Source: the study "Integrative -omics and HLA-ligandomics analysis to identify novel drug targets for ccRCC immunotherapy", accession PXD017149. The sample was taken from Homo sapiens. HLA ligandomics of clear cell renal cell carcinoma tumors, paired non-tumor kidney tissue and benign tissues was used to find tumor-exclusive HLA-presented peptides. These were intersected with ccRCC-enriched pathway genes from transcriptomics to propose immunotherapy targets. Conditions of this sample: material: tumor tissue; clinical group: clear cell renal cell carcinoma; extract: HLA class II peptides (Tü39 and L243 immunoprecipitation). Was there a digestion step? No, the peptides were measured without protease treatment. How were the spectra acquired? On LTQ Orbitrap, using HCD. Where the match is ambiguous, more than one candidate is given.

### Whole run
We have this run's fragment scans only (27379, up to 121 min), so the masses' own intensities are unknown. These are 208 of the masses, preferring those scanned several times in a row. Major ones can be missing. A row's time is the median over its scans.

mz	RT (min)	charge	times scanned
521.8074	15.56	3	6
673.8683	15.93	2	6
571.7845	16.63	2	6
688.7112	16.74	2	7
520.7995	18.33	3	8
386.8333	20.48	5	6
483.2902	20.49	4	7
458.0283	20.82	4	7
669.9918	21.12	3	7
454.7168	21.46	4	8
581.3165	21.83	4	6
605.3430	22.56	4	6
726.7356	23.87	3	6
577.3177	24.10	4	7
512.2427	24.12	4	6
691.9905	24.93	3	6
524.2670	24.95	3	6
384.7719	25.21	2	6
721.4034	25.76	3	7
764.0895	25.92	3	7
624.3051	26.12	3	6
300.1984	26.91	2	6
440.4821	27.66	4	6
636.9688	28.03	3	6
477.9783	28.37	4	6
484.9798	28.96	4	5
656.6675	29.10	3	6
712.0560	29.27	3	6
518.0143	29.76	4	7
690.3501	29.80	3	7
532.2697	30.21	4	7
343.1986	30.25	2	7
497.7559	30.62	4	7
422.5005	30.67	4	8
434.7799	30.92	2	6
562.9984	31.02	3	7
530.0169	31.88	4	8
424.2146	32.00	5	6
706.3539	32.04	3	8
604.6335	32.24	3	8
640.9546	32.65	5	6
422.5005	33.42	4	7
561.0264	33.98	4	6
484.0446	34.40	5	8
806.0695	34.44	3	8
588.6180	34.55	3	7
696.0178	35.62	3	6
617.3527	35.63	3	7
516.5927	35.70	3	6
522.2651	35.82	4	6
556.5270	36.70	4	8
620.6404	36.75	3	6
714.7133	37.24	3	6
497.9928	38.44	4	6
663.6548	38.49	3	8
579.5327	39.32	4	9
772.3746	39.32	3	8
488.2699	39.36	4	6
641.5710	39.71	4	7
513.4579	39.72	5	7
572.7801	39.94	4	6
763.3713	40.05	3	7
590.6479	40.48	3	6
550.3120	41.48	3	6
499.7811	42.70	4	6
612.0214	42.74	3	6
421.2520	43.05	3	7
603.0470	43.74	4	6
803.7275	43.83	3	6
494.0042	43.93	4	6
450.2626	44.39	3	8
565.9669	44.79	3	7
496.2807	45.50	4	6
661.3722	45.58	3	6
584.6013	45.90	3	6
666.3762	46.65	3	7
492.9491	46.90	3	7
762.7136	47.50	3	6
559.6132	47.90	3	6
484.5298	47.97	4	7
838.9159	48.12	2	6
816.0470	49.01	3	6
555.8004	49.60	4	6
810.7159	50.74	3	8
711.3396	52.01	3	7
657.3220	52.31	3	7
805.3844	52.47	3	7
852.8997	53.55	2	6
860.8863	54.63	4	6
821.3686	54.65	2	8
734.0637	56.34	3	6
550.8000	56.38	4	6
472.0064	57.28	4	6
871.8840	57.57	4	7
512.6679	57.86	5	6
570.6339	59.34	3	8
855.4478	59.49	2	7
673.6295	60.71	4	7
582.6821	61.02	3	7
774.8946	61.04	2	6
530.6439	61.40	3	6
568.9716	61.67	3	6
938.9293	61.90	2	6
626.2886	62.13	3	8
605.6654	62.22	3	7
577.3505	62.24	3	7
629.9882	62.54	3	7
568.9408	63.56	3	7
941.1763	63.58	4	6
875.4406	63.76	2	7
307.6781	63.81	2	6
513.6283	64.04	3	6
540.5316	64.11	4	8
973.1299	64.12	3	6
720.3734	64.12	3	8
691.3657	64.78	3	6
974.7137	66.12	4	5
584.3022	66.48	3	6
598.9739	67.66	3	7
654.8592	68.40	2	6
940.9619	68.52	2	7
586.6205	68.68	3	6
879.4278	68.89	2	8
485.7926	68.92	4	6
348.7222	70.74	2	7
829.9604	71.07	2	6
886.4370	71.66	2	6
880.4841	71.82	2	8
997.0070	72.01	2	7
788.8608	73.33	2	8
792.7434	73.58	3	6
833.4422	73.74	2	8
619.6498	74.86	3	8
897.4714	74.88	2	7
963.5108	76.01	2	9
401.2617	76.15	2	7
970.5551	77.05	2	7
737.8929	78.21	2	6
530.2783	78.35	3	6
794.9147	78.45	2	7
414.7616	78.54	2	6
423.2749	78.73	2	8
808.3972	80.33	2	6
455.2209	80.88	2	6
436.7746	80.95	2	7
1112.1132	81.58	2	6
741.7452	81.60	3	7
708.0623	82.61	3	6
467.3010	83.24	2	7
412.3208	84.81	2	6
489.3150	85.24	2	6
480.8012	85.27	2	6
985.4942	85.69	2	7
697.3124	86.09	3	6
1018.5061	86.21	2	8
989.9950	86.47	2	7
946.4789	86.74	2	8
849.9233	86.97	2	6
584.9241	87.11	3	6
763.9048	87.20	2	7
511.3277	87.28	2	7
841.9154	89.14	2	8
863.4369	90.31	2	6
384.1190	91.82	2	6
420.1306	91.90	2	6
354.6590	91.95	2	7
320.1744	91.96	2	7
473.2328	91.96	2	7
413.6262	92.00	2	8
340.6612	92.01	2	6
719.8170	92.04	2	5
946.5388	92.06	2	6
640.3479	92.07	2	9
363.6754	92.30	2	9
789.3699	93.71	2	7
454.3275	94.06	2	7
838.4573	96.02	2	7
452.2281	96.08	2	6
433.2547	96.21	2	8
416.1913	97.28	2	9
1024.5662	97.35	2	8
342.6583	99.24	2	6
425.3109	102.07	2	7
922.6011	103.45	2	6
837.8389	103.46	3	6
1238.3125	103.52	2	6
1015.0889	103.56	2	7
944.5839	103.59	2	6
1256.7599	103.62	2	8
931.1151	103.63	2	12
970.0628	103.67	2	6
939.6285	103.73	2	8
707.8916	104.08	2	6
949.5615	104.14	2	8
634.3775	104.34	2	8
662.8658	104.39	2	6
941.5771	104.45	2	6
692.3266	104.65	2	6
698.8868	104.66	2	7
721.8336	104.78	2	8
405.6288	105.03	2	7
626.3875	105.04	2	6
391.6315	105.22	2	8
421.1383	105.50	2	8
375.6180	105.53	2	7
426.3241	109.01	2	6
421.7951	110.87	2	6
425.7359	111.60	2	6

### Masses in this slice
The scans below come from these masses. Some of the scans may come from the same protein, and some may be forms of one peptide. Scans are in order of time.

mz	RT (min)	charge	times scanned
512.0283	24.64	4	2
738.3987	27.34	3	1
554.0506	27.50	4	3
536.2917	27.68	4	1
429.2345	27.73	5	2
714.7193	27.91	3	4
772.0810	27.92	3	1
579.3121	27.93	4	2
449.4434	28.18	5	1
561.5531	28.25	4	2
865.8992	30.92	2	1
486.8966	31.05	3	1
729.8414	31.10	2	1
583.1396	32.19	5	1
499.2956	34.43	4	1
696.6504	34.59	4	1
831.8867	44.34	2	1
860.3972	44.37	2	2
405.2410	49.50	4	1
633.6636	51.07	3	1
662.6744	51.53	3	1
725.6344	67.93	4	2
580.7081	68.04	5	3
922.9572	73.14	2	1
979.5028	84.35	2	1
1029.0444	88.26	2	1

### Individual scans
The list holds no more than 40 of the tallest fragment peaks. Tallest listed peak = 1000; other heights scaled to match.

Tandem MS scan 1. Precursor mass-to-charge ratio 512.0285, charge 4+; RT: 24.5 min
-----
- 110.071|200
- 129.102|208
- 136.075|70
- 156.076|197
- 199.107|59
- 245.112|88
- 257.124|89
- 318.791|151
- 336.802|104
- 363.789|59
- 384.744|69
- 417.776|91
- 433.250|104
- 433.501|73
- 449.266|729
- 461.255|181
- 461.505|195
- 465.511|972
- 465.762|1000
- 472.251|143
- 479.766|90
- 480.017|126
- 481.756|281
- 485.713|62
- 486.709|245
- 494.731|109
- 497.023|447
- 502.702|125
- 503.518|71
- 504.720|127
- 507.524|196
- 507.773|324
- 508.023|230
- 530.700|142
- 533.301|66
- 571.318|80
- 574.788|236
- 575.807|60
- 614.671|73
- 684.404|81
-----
Fragment matches:
  245.112 y2 +PE
  472.251 y4 +AR
  571.318 y5 +V
  684.404 y6 +L
  449.266 y8^2 +GR
  465.511 y15^4
  574.788 b9^2
  507.524 precursor-H2O^4
  507.773 precursor-NH3^4
  110.071 imm(H)
  465.762 y15^4+i
  508.023 precursor-NH3^4+i
Proposed peptide: ADHRFLRHDGRLVARPE
Reliability: 0.90
Could also be: none found

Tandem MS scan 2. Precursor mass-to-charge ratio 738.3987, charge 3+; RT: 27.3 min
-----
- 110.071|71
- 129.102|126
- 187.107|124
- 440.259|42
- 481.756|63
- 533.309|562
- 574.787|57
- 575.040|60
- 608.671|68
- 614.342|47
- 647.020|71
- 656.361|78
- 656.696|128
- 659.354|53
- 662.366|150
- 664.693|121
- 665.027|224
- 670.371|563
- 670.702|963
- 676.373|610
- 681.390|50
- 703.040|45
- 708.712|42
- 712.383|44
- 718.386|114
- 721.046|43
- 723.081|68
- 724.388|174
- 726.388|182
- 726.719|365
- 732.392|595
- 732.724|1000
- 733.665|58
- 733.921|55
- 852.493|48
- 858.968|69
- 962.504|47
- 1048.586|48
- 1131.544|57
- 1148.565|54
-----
Compared with scan 1, the neutral mass is about 168.09 Da heavier. The peaks in common include scan 1's b9^2. Shifted by that mass, divided by the ion's charge: scan 1's y6 to 852.493 (y8 here), y8^2 to 533.309 (y10^2 here).
Fragment matches:
  187.107 y2 +PA
  852.493 y8
  533.309 y10^2 +GR
  659.354 y12^2 +HD
  676.373 y17^3
  1148.565 b9
  574.787 b9^2
  1048.586 y10-NH3
  858.968 y15-NH3^2
  1131.544 b9-NH3
  732.392 precursor-H2O^3
  732.724 precursor-NH3^3
  110.071 imm(H)
Proposed peptide: ADHRFLRHDGRLVARPEPA
Reliability: 0.60
Could also be: none found

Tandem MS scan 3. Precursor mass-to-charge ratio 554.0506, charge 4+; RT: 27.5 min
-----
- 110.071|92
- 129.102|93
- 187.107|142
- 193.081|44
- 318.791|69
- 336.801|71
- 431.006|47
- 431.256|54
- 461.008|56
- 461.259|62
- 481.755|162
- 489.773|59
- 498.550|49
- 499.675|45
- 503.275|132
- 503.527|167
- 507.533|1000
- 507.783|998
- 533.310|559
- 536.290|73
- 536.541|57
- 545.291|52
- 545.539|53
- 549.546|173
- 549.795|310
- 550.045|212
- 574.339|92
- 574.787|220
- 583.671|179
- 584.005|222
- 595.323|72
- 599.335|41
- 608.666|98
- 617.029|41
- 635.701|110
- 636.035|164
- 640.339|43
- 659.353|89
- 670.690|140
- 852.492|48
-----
Compared with scan 1, this peptide measures about 168.09 Da heavier. Recurring here: that scan's b9^2. Moved by the same mass, divided by the ion's charge: that scan's y4 to 640.339 (y6 here), y6 to 852.492 (y8 here), y8^2 to 533.310 (y10^2 here), y15^4 to 507.533 (y17^4 here).
Fragment matches:
  187.107 y2 +PA
  640.339 y6
  852.492 y8 +LV
  533.310 y10^2 +GR
  659.353 y12^2 +HD
  507.533 y17^4
  536.290 y18^4 +D
  574.787 b9^2
  549.546 precursor-H2O^4
  549.795 precursor-NH3^4
  110.071 imm(H)
  507.783 y17^4+i
  536.541 y18^4+i
  550.045 precursor-NH3^4+i
Proposed peptide: ADHRFLRHDGRLVARPEPA
Reliability: 0.90
Could also be: none found

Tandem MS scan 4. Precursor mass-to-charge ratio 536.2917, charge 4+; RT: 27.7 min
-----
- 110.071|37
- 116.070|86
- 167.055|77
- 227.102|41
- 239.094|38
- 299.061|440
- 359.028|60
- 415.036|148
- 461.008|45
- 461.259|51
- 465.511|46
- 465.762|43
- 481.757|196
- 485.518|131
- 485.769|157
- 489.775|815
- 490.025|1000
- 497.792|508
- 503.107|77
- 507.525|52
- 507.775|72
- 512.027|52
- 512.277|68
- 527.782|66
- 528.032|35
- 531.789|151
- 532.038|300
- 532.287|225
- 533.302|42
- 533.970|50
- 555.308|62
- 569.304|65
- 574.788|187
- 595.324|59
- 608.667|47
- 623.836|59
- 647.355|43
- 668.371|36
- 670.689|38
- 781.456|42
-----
Compared with scan 3, the neutral mass is about 71.04 Da lighter. Recurring here: scan 3's b9^2. Moved by the same mass, divided by the ion's charge: scan 3's y2 to 116.070 (y1 here), y6 to 569.304 (y5 here), y8 to 781.456 (y7 here), y10^2 to 497.792 (y9^2 here), y12^2 to 623.836 (y11^2 here).
Fragment matches:
  116.070 y1 +P
  569.304 y5
  668.371 y6 +V
  781.456 y7 +L
  497.792 y9^2 +GR
  555.308 y10^2 +D
  623.836 y11^2 +H
  489.775 y16^4
  574.788 b9^2
  227.102 y2-H2O
  531.789 precursor-H2O^4
  532.038 precursor-NH3^4
  110.071 imm(H)
  490.025 y16^4+i
  532.287 precursor-NH3^4+i
Proposed peptide: ADHRFLRHDGRLVARPEP
Reliability: 0.90
Could also be: none found

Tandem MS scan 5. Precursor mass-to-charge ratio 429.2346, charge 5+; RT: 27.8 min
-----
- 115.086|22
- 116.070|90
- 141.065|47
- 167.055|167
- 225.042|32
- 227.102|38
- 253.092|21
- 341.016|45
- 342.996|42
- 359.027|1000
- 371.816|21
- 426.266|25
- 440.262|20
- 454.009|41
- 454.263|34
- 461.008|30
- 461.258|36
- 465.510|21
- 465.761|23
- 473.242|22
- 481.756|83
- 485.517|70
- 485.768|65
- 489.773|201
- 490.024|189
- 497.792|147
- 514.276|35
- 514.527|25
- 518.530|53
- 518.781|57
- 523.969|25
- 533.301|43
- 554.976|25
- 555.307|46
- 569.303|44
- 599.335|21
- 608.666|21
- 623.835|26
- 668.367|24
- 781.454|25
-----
Same neutral mass as scan 4, at another charge and at about the same time. Recurring here: that scan's y1, y5, y6, y7, y9^2, y10^2 and y11^2.
Fragment matches:
  116.070 y1 +P
  569.303 y5
  668.367 y6 +V
  781.454 y7 +L
  497.792 y9^2 +GR
  555.307 y10^2 +D
  623.835 y11^2 +H
  554.976 y14^3 +FLR
  227.102 y2-H2O
Proposed peptide: ADHRFLRHDGRLVARPEP
Reliability: 0.90
Could also be: none found

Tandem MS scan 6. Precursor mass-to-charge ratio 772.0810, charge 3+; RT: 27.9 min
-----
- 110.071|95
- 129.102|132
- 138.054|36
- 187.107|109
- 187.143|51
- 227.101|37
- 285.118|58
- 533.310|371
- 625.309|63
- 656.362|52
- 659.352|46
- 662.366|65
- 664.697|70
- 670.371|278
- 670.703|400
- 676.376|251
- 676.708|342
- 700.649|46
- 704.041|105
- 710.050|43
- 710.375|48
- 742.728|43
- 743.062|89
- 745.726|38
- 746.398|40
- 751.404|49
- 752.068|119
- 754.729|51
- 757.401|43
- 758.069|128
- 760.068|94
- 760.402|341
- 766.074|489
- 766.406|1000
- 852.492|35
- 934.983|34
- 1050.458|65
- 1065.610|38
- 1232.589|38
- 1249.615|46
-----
Compared with scan 3, the neutral mass is about 101.05 Da heavier. Shared peaks include that scan's y2, y8, y10^2 and y12^2. Moved by the same mass, divided by the ion's charge: scan 3's b9^2 to 625.309 (b10^2 here).
Fragment matches:
  187.107 y2 +PA
  852.492 y8
  1065.610 y10 +GR
  533.310 y10^2
  659.352 y12^2 +HD
  676.376 y17^3
  1249.615 b10
  625.309 b10^2
  1232.589 b10-NH3
  766.074 precursor-H2O^3
  766.406 precursor-NH3^3
  227.101 internal PE
  110.071 imm(H)
  676.708 y17^3+i
Proposed peptide: TADHRFLRHDGRLVARPEPA
Reliability: 0.60
Could also be: none found

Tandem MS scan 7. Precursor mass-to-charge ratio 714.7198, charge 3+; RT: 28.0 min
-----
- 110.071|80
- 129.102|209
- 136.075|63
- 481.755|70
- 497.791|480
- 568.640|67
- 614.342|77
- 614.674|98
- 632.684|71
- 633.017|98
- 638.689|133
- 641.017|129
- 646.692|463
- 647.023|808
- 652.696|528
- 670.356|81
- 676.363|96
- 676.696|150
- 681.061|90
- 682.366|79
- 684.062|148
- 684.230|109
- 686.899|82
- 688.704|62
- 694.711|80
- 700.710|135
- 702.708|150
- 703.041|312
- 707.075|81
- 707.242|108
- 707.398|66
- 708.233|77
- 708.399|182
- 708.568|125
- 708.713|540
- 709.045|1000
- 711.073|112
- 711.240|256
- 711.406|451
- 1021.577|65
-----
Fragment matches:
  497.791 y9^2
  652.696 y16^3
  708.713 precursor-H2O^3
  709.045 precursor-NH3^3
  110.071 imm(H)
Proposed peptide: ADHRFLRHDGRLVARPEP
Reliability: 0.60
Could also be: none found

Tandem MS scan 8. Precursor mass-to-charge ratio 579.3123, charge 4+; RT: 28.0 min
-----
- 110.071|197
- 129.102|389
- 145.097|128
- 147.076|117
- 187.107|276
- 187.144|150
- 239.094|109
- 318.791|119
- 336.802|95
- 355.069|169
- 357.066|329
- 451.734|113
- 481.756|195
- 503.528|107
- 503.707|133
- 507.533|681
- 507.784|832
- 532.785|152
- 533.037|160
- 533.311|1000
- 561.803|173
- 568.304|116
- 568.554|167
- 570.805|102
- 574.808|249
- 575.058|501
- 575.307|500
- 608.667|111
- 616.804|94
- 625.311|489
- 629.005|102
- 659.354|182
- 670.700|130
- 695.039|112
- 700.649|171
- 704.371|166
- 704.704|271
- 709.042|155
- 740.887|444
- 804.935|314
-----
Relative to scan 3, this peptide measures about 101.05 Da heavier. Recurring here: that scan's y2, y10^2, y12^2 and y17^4. Shifted by that mass, divided by the ion's charge: scan 3's b9^2 to 625.311 (b10^2 here).
Fragment matches:
  187.107 y2 +PA
  533.311 y10^2
  659.354 y12^2 +HD
  507.533 y17^4
  625.311 b10^2
  616.804 b10-NH3^2
  145.097 a2
  574.808 precursor-H2O^4
  575.058 precursor-NH3^4
  110.071 imm(H)
  507.784 y17^4+i
  575.307 precursor-NH3^4+i
Proposed peptide: TADHRFLRHDGRLVARPEPA
Reliability: 0.60
Could also be: none found

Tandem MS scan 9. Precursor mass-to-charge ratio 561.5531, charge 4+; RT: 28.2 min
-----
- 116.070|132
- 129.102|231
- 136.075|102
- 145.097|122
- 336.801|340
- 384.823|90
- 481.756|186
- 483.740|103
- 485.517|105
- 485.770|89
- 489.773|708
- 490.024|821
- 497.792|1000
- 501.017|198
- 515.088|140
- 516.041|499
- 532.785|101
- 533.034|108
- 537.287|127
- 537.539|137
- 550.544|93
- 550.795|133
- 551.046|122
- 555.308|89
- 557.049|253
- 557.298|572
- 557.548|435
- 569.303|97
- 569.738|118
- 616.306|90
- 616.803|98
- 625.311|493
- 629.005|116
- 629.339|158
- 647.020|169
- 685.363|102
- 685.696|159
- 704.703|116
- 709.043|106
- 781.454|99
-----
Compared with scan 4, this peptide measures about 101.05 Da heavier. Shared peaks include that scan's y1, y5, y7, y9^2, y10^2 and y16^4. Shifted by that mass, divided by the ion's charge: scan 4's b9^2 to 625.311 (b10^2 here).
Fragment matches:
  116.070 y1 +P
  569.303 y5
  781.454 y7 +LV
  497.792 y9^2 +GR
  555.308 y10^2 +D
  489.773 y16^4
  625.311 b10^2
  616.306 b10-H2O^2
  616.803 b10-NH3^2
  145.097 a2
  557.049 precursor-H2O^4
  557.298 precursor-NH3^4
  490.024 y16^4+i
  557.548 precursor-NH3^4+i
Proposed peptide: TADHRFLRHDGRLVARPEP
Reliability: 0.90
Could also be: none found

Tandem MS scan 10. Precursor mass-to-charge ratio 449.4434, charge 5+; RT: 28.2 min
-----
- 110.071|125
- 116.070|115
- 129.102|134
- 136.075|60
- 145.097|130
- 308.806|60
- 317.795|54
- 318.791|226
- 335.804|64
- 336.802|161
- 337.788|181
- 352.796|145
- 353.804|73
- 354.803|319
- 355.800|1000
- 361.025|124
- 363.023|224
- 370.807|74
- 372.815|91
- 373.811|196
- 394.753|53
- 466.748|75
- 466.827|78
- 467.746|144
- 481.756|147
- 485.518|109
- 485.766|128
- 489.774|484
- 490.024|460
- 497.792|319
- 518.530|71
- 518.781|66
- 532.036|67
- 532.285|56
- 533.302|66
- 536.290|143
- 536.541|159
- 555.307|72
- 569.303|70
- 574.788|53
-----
The same neutral mass as scan 9, at another charge and at about the same time. The peaks in common include that scan's y1, y5, y9^2 and y10^2.
Fragment matches:
  116.070 y1 +P
  569.303 y5
  497.792 y9^2
  555.307 y10^2 +D
  145.097 a2
  110.071 imm(H)
Proposed peptide: TADHRFLRHDGRLVARPEP
Reliability: 0.60
Could also be: none found

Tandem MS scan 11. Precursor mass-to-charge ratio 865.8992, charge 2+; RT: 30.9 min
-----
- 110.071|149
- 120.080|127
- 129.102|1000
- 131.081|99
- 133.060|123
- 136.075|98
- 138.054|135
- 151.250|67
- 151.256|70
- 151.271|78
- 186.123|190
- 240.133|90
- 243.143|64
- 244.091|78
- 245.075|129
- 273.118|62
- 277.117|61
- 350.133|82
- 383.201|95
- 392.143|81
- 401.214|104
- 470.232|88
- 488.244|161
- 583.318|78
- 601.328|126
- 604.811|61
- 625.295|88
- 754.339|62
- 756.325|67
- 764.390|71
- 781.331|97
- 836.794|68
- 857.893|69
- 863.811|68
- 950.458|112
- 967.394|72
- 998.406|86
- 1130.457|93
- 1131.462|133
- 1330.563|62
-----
Fragment matches:
  133.060 y1 +N
  781.331 y6
  967.394 y8 +GE
  1130.457 y9 +Y
  1330.563 y11 +SI
  273.118 b4
  401.214 b5 +K
  488.244 b6 +S
  601.328 b7 +I
  764.390 b8 +Y
  950.458 b10 +GE
  244.091 y2-H2O
  245.075 y2-NH3
  383.201 b5-H2O
  470.232 b6-H2O
  583.318 b7-H2O
  131.081 a2
  186.123 internal GK
  243.143 internal GGK
  277.117 internal FE
  350.133 internal YGE
  392.143 internal FED
  120.080 imm(F)
  136.075 imm(Y)
Proposed peptide: GTGGKSIYGEKFEDEN
Reliability: 0.90
Could also be: none found

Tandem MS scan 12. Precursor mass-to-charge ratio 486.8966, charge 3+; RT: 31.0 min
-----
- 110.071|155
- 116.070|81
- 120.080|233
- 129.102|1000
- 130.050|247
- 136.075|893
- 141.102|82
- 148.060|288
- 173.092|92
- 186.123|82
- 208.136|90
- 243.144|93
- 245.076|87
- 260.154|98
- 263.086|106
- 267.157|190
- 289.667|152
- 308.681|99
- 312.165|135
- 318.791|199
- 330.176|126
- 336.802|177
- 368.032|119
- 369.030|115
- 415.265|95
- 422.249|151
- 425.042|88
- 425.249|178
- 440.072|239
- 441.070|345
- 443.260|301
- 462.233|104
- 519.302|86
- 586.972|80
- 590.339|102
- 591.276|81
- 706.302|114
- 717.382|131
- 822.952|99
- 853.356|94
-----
Fragment matches:
  148.060 y1 +E
  263.086 y2 +D
  853.356 y7
  243.144 b3 +GGK
  330.176 b4 +S
  443.260 b5 +I
  130.050 y1-H2O
  245.076 y2-H2O
  312.165 b4-H2O
  425.249 b5-H2O
  415.265 a5
  462.233 internal GEKF
  120.080 imm(F)
  136.075 imm(Y)
Proposed peptide: GGKSIYGEKFEDE
Reliability: 0.99
Could also be: none found

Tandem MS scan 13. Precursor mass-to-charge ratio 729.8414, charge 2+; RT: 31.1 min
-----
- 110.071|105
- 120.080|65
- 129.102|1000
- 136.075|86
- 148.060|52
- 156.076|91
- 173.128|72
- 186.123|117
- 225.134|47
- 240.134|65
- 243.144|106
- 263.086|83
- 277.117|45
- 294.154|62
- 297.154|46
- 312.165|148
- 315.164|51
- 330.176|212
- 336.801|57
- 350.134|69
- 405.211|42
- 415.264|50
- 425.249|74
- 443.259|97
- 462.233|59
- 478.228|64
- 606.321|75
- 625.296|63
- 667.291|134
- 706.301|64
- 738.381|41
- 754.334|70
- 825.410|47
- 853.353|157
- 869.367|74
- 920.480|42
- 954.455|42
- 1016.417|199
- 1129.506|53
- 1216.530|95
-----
Same neutral mass as scan 12, in a different charge state and at about the same time. The peaks in common include that scan's b3, b4, b5, y1, y2 and y7.
Fragment matches:
  148.060 y1 +E
  263.086 y2 +D
  667.291 y5 +KFE
  853.353 y7 +GE
  1016.417 y8 +Y
  1129.506 y9 +I
  1216.530 y10 +S
  243.144 b3 +GGK
  330.176 b4 +S
  443.259 b5 +I
  606.321 b6 +Y
  920.480 b9 +GEK
  225.134 b3-H2O
  312.165 b4-H2O
  425.249 b5-H2O
  415.264 a5
  186.123 internal GK
  277.117 internal FE
  297.154 internal GEK-H2O
  315.164 internal GEK
  350.134 internal YGE
  405.211 internal EKF
  462.233 internal GEKF
  478.228 internal YGEK
  120.080 imm(F)
  136.075 imm(Y)
Proposed peptide: GGKSIYGEKFEDE
Reliability: 0.99
Could also be: none found

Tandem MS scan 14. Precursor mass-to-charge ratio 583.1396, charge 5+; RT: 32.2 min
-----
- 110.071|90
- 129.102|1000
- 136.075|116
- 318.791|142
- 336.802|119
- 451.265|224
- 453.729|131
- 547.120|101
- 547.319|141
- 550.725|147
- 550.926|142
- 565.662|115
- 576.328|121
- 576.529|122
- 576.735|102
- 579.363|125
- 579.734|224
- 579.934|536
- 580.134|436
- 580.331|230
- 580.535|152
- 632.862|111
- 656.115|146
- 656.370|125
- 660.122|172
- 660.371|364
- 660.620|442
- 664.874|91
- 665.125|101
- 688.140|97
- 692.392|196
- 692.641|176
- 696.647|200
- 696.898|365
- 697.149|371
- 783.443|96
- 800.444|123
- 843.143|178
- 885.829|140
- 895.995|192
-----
Fragment matches:
  451.265 y3 +IRY
  579.363 y4 +K
  783.443 y12^2
  895.995 y14^2 +PQ
  800.444 y19^3
  843.143 y20^3 +K
  885.829 y21^3 +Q
  129.102 b2^2 +KK
  579.734 precursor-NH3^5
  136.075 imm(Y)
  579.934 precursor-NH3^5+i
  580.134 precursor-NH3^5+2i
  580.331 precursor-NH3^5+3i
Proposed peptide: KKQKQNRPIPQWIRMKTGNKIRY
Reliability: 0.90
Could also be: none found

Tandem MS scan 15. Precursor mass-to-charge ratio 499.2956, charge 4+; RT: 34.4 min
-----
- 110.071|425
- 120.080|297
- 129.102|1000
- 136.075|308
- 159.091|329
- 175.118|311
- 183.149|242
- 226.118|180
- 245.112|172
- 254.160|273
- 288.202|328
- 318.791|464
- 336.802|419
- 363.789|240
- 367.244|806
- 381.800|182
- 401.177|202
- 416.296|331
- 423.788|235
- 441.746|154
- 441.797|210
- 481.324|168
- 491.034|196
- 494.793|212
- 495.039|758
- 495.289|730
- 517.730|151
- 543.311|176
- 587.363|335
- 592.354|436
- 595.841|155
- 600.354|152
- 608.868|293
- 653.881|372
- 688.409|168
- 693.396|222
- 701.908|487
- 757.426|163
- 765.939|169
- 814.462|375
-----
Fragment matches:
  175.118 y1 +R
  288.202 y2 +I
  416.296 y3 +K
  587.363 y5 +GN
  688.409 y6 +T
  608.868 y10^2
  701.908 y11^2 +W
  765.939 y12^2 +Q
  814.462 y13^2 +P
  543.311 y13^3
  254.160 b2 +RP
  367.244 b3 +I
  592.354 b5 +PQ
  653.881 b10^2
  600.354 y10-NH3^2
  693.396 y11-NH3^2
  757.426 y12-NH3^2
  494.793 precursor-H2O^4
  495.039 precursor-NH3^4
  226.118 internal PQ
  159.091 imm(W)
  495.289 precursor-NH3^4+i
Proposed peptide: RPIPQWIRMKTGNKIR
Reliability: 0.99
Could also be: none found

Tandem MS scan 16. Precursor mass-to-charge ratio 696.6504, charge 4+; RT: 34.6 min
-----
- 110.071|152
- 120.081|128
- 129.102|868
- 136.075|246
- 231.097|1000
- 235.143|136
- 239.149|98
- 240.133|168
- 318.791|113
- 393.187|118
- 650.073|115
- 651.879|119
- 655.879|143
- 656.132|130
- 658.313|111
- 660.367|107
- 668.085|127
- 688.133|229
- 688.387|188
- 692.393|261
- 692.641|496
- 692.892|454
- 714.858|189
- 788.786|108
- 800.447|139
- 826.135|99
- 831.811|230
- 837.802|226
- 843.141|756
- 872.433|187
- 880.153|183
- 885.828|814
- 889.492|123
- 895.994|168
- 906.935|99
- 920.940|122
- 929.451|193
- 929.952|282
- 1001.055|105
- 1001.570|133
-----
Compared with scan 14, this peptide measures about 128.09 Da lighter. Recurring here: that scan's y14^2, y19^3, y20^3 and y21^3.
Fragment matches:
  895.994 y14^2
  1001.055 y16^2 +PI
  800.447 y19^3 +QNR
  843.141 y20^3 +K
  885.828 y21^3 +Q
  239.149 b2-H2O
  240.133 b2-NH3
  120.081 b2-H2O^2
  692.393 precursor-NH3^4
  136.075 imm(Y)
  692.641 precursor-NH3^4+i
  692.892 precursor-NH3^4+2i
Proposed peptide: KQKQNRPIPQWIRMKTGNKIRY
Reliability: 0.60
Could also be: none found

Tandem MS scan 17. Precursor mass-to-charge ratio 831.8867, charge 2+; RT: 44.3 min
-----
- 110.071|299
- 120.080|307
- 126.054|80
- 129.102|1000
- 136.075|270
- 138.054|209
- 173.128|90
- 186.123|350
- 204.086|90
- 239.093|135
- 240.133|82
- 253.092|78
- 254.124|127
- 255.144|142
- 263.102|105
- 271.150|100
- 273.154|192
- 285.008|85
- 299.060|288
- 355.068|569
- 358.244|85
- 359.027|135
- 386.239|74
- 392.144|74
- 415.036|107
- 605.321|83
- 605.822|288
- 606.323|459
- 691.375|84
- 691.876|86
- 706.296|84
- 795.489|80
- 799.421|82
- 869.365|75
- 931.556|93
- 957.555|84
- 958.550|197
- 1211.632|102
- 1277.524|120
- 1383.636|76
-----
Fragment matches:
  1277.524 y10
  186.123 b2 +GK
  273.154 b3 +S
  386.239 b4 +I
  606.323 b6 +YG
  1383.636 b12
  263.102 y2-NH3
  392.144 y3-NH3
  255.144 b3-H2O
  358.244 a4
  120.080 imm(F)
  136.075 imm(Y)
Proposed peptide: GKSIYGEKFEDENF
Reliability: 0.90
Could also be: none found

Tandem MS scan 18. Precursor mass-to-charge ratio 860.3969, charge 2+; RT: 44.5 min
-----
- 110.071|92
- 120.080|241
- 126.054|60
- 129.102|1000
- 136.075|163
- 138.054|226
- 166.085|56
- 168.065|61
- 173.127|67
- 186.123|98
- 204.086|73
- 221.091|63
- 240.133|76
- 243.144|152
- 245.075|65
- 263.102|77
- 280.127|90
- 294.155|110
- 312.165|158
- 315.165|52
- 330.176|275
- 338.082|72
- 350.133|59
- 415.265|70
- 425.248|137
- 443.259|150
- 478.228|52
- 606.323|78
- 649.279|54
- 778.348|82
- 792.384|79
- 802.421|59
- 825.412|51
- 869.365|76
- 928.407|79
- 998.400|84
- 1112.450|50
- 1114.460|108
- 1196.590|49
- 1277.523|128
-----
Relative to scan 17, the neutral mass is about 57.02 Da heavier. The peaks in common include that scan's y10. Moved by the same mass: that scan's b2 to 243.144 (b3 here), b3 to 330.176 (b4 here), b4 to 443.259 (b5 here).
Fragment matches:
  166.085 y1 +F
  280.127 y2 +N
  928.407 y7
  1114.460 y9 +GE
  1277.523 y10 +Y
  243.144 b3 +GGK
  330.176 b4 +S
  443.259 b5 +I
  606.323 b6 +Y
  792.384 b8 +GE
  1196.590 b11 +KFE
  263.102 y2-NH3
  312.165 b4-H2O
  425.248 b5-H2O
  415.265 a5
  186.123 internal GK
  221.091 internal YG
  245.075 internal ED
  315.165 internal GEK
  350.133 internal YGE
  478.228 internal YGEK
  120.080 imm(F)
  136.075 imm(Y)
Proposed peptide: GGKSIYGEKFEDENF
Reliability: 0.99
Could also be: none found

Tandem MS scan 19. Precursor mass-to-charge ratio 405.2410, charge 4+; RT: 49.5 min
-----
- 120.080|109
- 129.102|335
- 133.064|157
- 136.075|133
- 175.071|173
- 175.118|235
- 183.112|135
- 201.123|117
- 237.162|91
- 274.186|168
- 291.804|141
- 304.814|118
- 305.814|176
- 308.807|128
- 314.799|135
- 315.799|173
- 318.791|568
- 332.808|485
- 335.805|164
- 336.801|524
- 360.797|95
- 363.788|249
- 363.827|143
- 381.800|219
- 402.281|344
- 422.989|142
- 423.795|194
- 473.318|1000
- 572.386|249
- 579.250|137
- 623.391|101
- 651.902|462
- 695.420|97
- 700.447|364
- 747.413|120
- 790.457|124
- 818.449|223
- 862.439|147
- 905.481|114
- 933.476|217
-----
Fragment matches:
  175.118 y1 +R
  274.186 y2 +V
  402.281 y3 +K
  473.318 y4 +A
  237.162 y4^2
  572.386 y5 +V
  700.447 y7 +GA
  623.391 y11^2
  651.902 y12^2 +G
  695.420 y13^2 +S
  201.123 a2
  136.075 imm(Y)
Proposed peptide: LDSGYRILGAVAKVR
Reliability: 0.99
Could also be: none found

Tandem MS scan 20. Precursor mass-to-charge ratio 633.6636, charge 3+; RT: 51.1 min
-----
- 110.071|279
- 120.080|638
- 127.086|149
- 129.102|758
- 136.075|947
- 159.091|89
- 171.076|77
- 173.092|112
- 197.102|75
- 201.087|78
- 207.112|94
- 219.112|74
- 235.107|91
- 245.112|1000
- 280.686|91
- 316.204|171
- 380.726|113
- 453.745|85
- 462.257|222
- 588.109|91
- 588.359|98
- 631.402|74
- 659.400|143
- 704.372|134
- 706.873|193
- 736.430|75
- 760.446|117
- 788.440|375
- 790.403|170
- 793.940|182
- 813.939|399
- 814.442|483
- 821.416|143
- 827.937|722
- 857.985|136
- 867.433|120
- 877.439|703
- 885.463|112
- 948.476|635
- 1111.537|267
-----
Fragment matches:
  245.112 y2 +PE
  790.403 y6
  877.439 y7 +S
  948.476 y8 +A
  1111.537 y9 +Y
  588.359 b5
  659.400 b6 +A
  788.440 b7 +E
  706.873 b12^2
  827.937 b14^2 +LE
  197.102 b2-NH3
  631.402 a6
  760.446 a7
  173.092 internal AE-CO
  201.087 internal AE
  207.112 internal YA-CO
  219.112 internal FA
  235.107 internal YA
  120.080 imm(F)
  136.075 imm(Y)
Proposed peptide: GRKVFAEYASFRLEPE
Reliability: 0.99
Could also be: none found

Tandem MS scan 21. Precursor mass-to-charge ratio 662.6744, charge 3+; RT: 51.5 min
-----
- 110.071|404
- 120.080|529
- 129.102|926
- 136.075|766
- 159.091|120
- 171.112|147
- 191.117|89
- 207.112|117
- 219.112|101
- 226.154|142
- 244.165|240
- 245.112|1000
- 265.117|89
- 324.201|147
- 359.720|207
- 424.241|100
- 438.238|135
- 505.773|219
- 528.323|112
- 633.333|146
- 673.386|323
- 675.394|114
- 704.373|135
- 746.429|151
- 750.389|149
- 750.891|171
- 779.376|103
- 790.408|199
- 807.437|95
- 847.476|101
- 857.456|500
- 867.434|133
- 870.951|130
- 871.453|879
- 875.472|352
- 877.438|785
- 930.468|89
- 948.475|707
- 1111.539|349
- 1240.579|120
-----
Against scan 20, this peptide measures about 87.03 Da heavier. The peaks in common include that scan's y2, y6, y7, y8 and y9. Shifted by that mass, divided by the ion's charge: that scan's b5 to 675.394 (b6 here), b6 to 746.429 (b7 here), b7 to 875.472 (b8 here), b12^2 to 750.389 (b13^2 here), b14^2 to 871.453 (b15^2 here).
Fragment matches:
  245.112 y2 +PE
  790.408 y6
  877.438 y7 +S
  948.475 y8 +A
  1111.539 y9 +Y
  1240.579 y10 +E
  779.376 y13^2 +VFA
  528.323 b5
  675.394 b6 +F
  746.429 b7 +A
  875.472 b8 +E
  438.238 b8^2
  750.389 b13^2
  871.453 b15^2 +LE
  930.468 y8-H2O
  857.456 b8-H2O
  847.476 a8
  191.117 internal FA-CO
  219.112 internal FA
  120.080 imm(F)
  136.075 imm(Y)
  750.891 b13^2+i
Proposed peptide: SGRKVFAEYASFRLEPE
Reliability: 0.99
Could also be: none found

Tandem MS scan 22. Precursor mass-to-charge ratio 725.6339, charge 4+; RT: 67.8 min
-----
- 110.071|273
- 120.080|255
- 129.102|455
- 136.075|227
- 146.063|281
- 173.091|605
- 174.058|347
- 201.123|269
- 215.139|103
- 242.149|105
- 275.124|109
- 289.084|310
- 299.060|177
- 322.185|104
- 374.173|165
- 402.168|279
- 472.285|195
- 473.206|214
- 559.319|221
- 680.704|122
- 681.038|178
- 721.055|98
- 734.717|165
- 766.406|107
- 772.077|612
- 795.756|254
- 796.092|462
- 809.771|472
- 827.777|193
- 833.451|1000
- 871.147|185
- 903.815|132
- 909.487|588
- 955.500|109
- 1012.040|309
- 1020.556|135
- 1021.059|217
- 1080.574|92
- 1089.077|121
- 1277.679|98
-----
Fragment matches:
  472.285 y4
  559.319 y5 +S
  1020.556 y16^2
  680.704 y16^3
  1089.077 y17^2 +H
  772.077 y18^3 +H
  809.771 y19^3 +I
  871.147 y21^3 +IA
  909.487 y22^3 +D
  174.058 b1 +[+42.0106]-M
  289.084 b2 +D
  402.168 b3 +I
  473.206 b4 +A
  1012.040 y16-NH3^2
  1080.574 y17-NH3^2
  146.063 a1
  374.173 a3
  275.124 internal HH
  322.185 internal AIH
  110.071 imm(H)
  120.080 imm(F)
  681.038 y16^3+i
  1021.059 y16^2+i
Proposed peptide: [+42.0106]-MDIAIHHPWIRRPFFPFHSPSRL
Reliability: 0.90
Could also be: none found

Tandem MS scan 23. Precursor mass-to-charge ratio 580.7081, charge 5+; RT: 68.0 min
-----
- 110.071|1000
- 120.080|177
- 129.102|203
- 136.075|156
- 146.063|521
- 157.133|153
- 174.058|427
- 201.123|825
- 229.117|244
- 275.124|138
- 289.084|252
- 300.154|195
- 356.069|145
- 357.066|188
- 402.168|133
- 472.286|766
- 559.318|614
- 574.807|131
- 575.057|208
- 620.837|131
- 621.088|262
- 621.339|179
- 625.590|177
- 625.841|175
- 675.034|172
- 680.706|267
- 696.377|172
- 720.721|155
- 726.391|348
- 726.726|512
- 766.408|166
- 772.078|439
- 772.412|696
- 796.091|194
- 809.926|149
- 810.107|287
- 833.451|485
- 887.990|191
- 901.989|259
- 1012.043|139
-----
The same neutral mass as scan 22, in a different charge state and at about the same time. The peaks in common include that scan's b1, b2, b3, y4, y5, y16^3 and y18^3.
Fragment matches:
  472.286 y4
  559.318 y5 +S
  696.377 y6 +H
  680.706 y16^3
  726.391 y17^3 +H
  772.078 y18^3 +H
  174.058 b1 +[+42.0106]-M
  289.084 b2 +D
  402.168 b3 +I
  1012.043 y16-NH3^2
  146.063 a1
  201.123 internal DI-CO
  229.117 internal DI
  275.124 internal HH
  300.154 internal DIA
  110.071 imm(H)
  120.080 imm(F)
  726.726 y17^3+i
  772.412 y18^3+i
Proposed peptide: [+42.0106]-MDIAIHHPWIRRPFFPFHSPSRL
Reliability: 0.90
Could also be: none found

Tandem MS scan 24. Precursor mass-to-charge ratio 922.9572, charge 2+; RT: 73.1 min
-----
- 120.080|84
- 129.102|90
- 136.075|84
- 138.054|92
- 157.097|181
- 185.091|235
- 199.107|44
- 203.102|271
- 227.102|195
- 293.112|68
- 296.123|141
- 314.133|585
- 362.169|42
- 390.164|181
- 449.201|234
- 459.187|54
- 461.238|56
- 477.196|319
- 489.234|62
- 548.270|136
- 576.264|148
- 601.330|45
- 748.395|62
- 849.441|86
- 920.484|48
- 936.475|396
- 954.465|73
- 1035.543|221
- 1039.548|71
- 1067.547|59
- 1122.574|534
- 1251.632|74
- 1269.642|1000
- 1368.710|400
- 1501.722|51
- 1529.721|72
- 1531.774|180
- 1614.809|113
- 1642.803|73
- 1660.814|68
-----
Fragment matches:
  203.102 y2 +PS
  601.330 y5 +REL
  748.395 y6 +F
  849.441 y7 +T
  936.475 y8 +S
  1035.543 y9 +V
  1122.574 y10 +S
  1269.642 y11 +F
  1368.710 y12 +V
  1531.774 y13 +Y
  1660.814 y14 +E
  185.091 b2 +SP
  314.133 b3 +E
  477.196 b4 +Y
  576.264 b5 +V
  1529.721 b13
  1642.803 b14 +L
  1251.632 y11-H2O
  296.123 b3-H2O
  459.187 b4-H2O
  157.097 a2
  449.201 a4
  548.270 a5
  1501.722 a13
  1614.809 a14
  199.107 internal PE-CO
  227.102 internal PE
  293.112 internal EY
  390.164 internal PEY
  489.234 internal PEYV
  120.080 imm(F)
  136.075 imm(Y)
Proposed peptide: SPEYVFSVSTFRELPS
Reliability: 0.99
Could also be: none found

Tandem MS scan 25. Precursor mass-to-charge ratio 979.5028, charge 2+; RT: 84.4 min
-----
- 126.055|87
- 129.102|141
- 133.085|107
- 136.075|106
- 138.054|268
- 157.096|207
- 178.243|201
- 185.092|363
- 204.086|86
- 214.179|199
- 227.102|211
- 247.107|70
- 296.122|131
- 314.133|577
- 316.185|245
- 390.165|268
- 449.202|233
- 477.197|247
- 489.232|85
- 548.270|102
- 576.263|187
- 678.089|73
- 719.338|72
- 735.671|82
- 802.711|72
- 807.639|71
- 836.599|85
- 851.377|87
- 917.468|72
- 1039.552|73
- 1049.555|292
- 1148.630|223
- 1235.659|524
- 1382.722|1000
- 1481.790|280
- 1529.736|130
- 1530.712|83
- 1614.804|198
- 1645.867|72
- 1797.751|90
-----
Compared with scan 24, the neutral mass is about 113.09 Da heavier. The peaks in common include that scan's b2, b3, b4, b5 and b13. Shifted by that mass: that scan's y2 to 316.185 (y3 here), y8 to 1049.555 (y9 here), y9 to 1148.630 (y10 here), y10 to 1235.659 (y11 here), y11 to 1382.722 (y12 here).
Fragment matches:
  316.185 y3 +PSL
  1049.555 y9
  1148.630 y10 +V
  1235.659 y11 +S
  1382.722 y12 +F
  1481.790 y13 +V
  185.092 b2 +SP
  314.133 b3 +E
  477.197 b4 +Y
  576.263 b5 +V
  1529.736 b13
  296.122 b3-H2O
  157.096 a2
  449.202 a4
  548.270 a5
  227.102 internal PE
  390.165 internal PEY
  489.232 internal PEYV
  136.075 imm(Y)
Proposed peptide: SPEYVFSVSTFRELPSL
Reliability: 0.99
Could also be: none found

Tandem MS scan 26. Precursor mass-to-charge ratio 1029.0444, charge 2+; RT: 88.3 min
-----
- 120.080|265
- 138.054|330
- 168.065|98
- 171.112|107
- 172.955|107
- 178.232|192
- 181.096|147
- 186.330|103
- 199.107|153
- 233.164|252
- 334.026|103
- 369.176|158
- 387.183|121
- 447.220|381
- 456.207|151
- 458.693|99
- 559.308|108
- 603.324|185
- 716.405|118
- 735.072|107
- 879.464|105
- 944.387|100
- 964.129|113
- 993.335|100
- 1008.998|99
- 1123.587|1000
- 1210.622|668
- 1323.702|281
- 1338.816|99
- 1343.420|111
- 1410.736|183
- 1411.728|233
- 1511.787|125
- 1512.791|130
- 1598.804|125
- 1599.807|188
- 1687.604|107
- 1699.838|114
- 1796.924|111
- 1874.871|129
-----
Fragment matches:
  447.220 y4
  603.324 y5 +R
  716.405 y6 +L
  879.464 y7 +Y
  1123.587 y9 +PF
  1210.622 y10 +S
  1323.702 y11 +L
  1410.736 y12 +S
  1511.787 y13 +T
  1598.804 y14 +S
  1699.838 y15 +T
  1796.924 y16 +P
  233.164 a2
  171.112 internal PT-CO
  181.096 internal PT-H2O
  199.107 internal PT
  387.183 internal PTST
  120.080 imm(F)
  1411.728 y12+i
  1512.791 y13+i
  1599.807 y14+i
Proposed peptide: LFPTSTSLSPFYLRPPSF
Reliability: 0.99
Could also be: none found

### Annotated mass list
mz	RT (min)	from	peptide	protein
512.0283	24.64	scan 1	ADHRFLRHDGRLVARPE	FSCN1
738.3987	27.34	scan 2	ADHRFLRHDGRLVARPEPA (uncertain)	FSCN1, if the peptide is right
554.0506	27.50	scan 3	ADHRFLRHDGRLVARPEPA	FSCN1
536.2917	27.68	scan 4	ADHRFLRHDGRLVARPEP	FSCN1
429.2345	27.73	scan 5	ADHRFLRHDGRLVARPEP	FSCN1
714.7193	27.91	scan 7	ADHRFLRHDGRLVARPEP (uncertain)	FSCN1, if the peptide is right
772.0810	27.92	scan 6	TADHRFLRHDGRLVARPEPA (uncertain)	FSCN1, if the peptide is right
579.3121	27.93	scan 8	TADHRFLRHDGRLVARPEPA (uncertain)	FSCN1, if the peptide is right
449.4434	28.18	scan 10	TADHRFLRHDGRLVARPEP (uncertain)	FSCN1, if the peptide is right
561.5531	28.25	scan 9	TADHRFLRHDGRLVARPEP	FSCN1
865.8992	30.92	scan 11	GTGGKSIYGEKFEDEN	PPIA
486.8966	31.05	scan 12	GGKSIYGEKFEDE	PPIA
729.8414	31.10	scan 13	GGKSIYGEKFEDE	PPIA
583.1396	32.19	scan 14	KKQKQNRPIPQWIRMKTGNKIRY	RPL39P5 (or a close relative)
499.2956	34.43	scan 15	RPIPQWIRMKTGNKIR	RPL39P5 (or a close relative)
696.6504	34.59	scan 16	KQKQNRPIPQWIRMKTGNKIRY (uncertain)	RPL39P5 (or a close relative), if the peptide is right
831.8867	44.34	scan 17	GKSIYGEKFEDENF	PPIA
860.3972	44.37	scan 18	GGKSIYGEKFEDENF	PPIA
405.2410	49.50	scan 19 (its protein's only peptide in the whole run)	LDSGYRILGAVAKVR	VCL (rests on one peptide)
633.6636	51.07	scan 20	GRKVFAEYASFRLEPE	ANGPTL2
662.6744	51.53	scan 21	SGRKVFAEYASFRLEPE	ANGPTL2
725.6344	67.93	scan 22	[+42.0106]-MDIAIHHPWIRRPFFPFHSPSRL	CRYAB
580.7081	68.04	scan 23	[+42.0106]-MDIAIHHPWIRRPFFPFHSPSRL	CRYAB
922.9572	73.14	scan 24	SPEYVFSVSTFRELPS	COL6A3
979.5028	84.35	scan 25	SPEYVFSVSTFRELPSL	COL6A3
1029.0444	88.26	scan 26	LFPTSTSLSPFYLRPPSF	CRYAB

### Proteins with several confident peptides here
- Scans 1, 3, 4, 5 and 9: 4 peptides of Fascin (FSCN1, Q16658). These scans cover residues 190-209 of its 493 residues. Scans 2, 6, 7, 8 and 10 may belong here too.
- Scans 11, 12, 13, 17 and 18: 4 peptides of Peptidyl-prolyl cis-trans isomerase A (PPIA, P62937). These scans cover residues 72-88 of its 165 residues.
- Scans 14 and 15: 2 peptides of Putative ribosomal protein eL39-like 5 (RPL39P5, Q59GN2). These scans cover residues 15-37 of its 51 residues. Each could also come from a close relative. Scan 16 may belong here too.
- Scans 20 and 21: 2 peptides of Angiopoietin-related protein 2 (ANGPTL2, Q9UKU9). These scans cover residues 373-389 of its 493 residues.
- Scans 22, 23 and 26: 2 peptides of Alpha-crystallin B chain (CRYAB, P02511). These scans cover residues 1-23 and 37-54 of its 175 residues.
- Scans 24 and 25: 2 peptides of Collagen alpha-3(VI) chain (COL6A3, P12111). These scans cover residues 1384-1400 of its 3177 residues.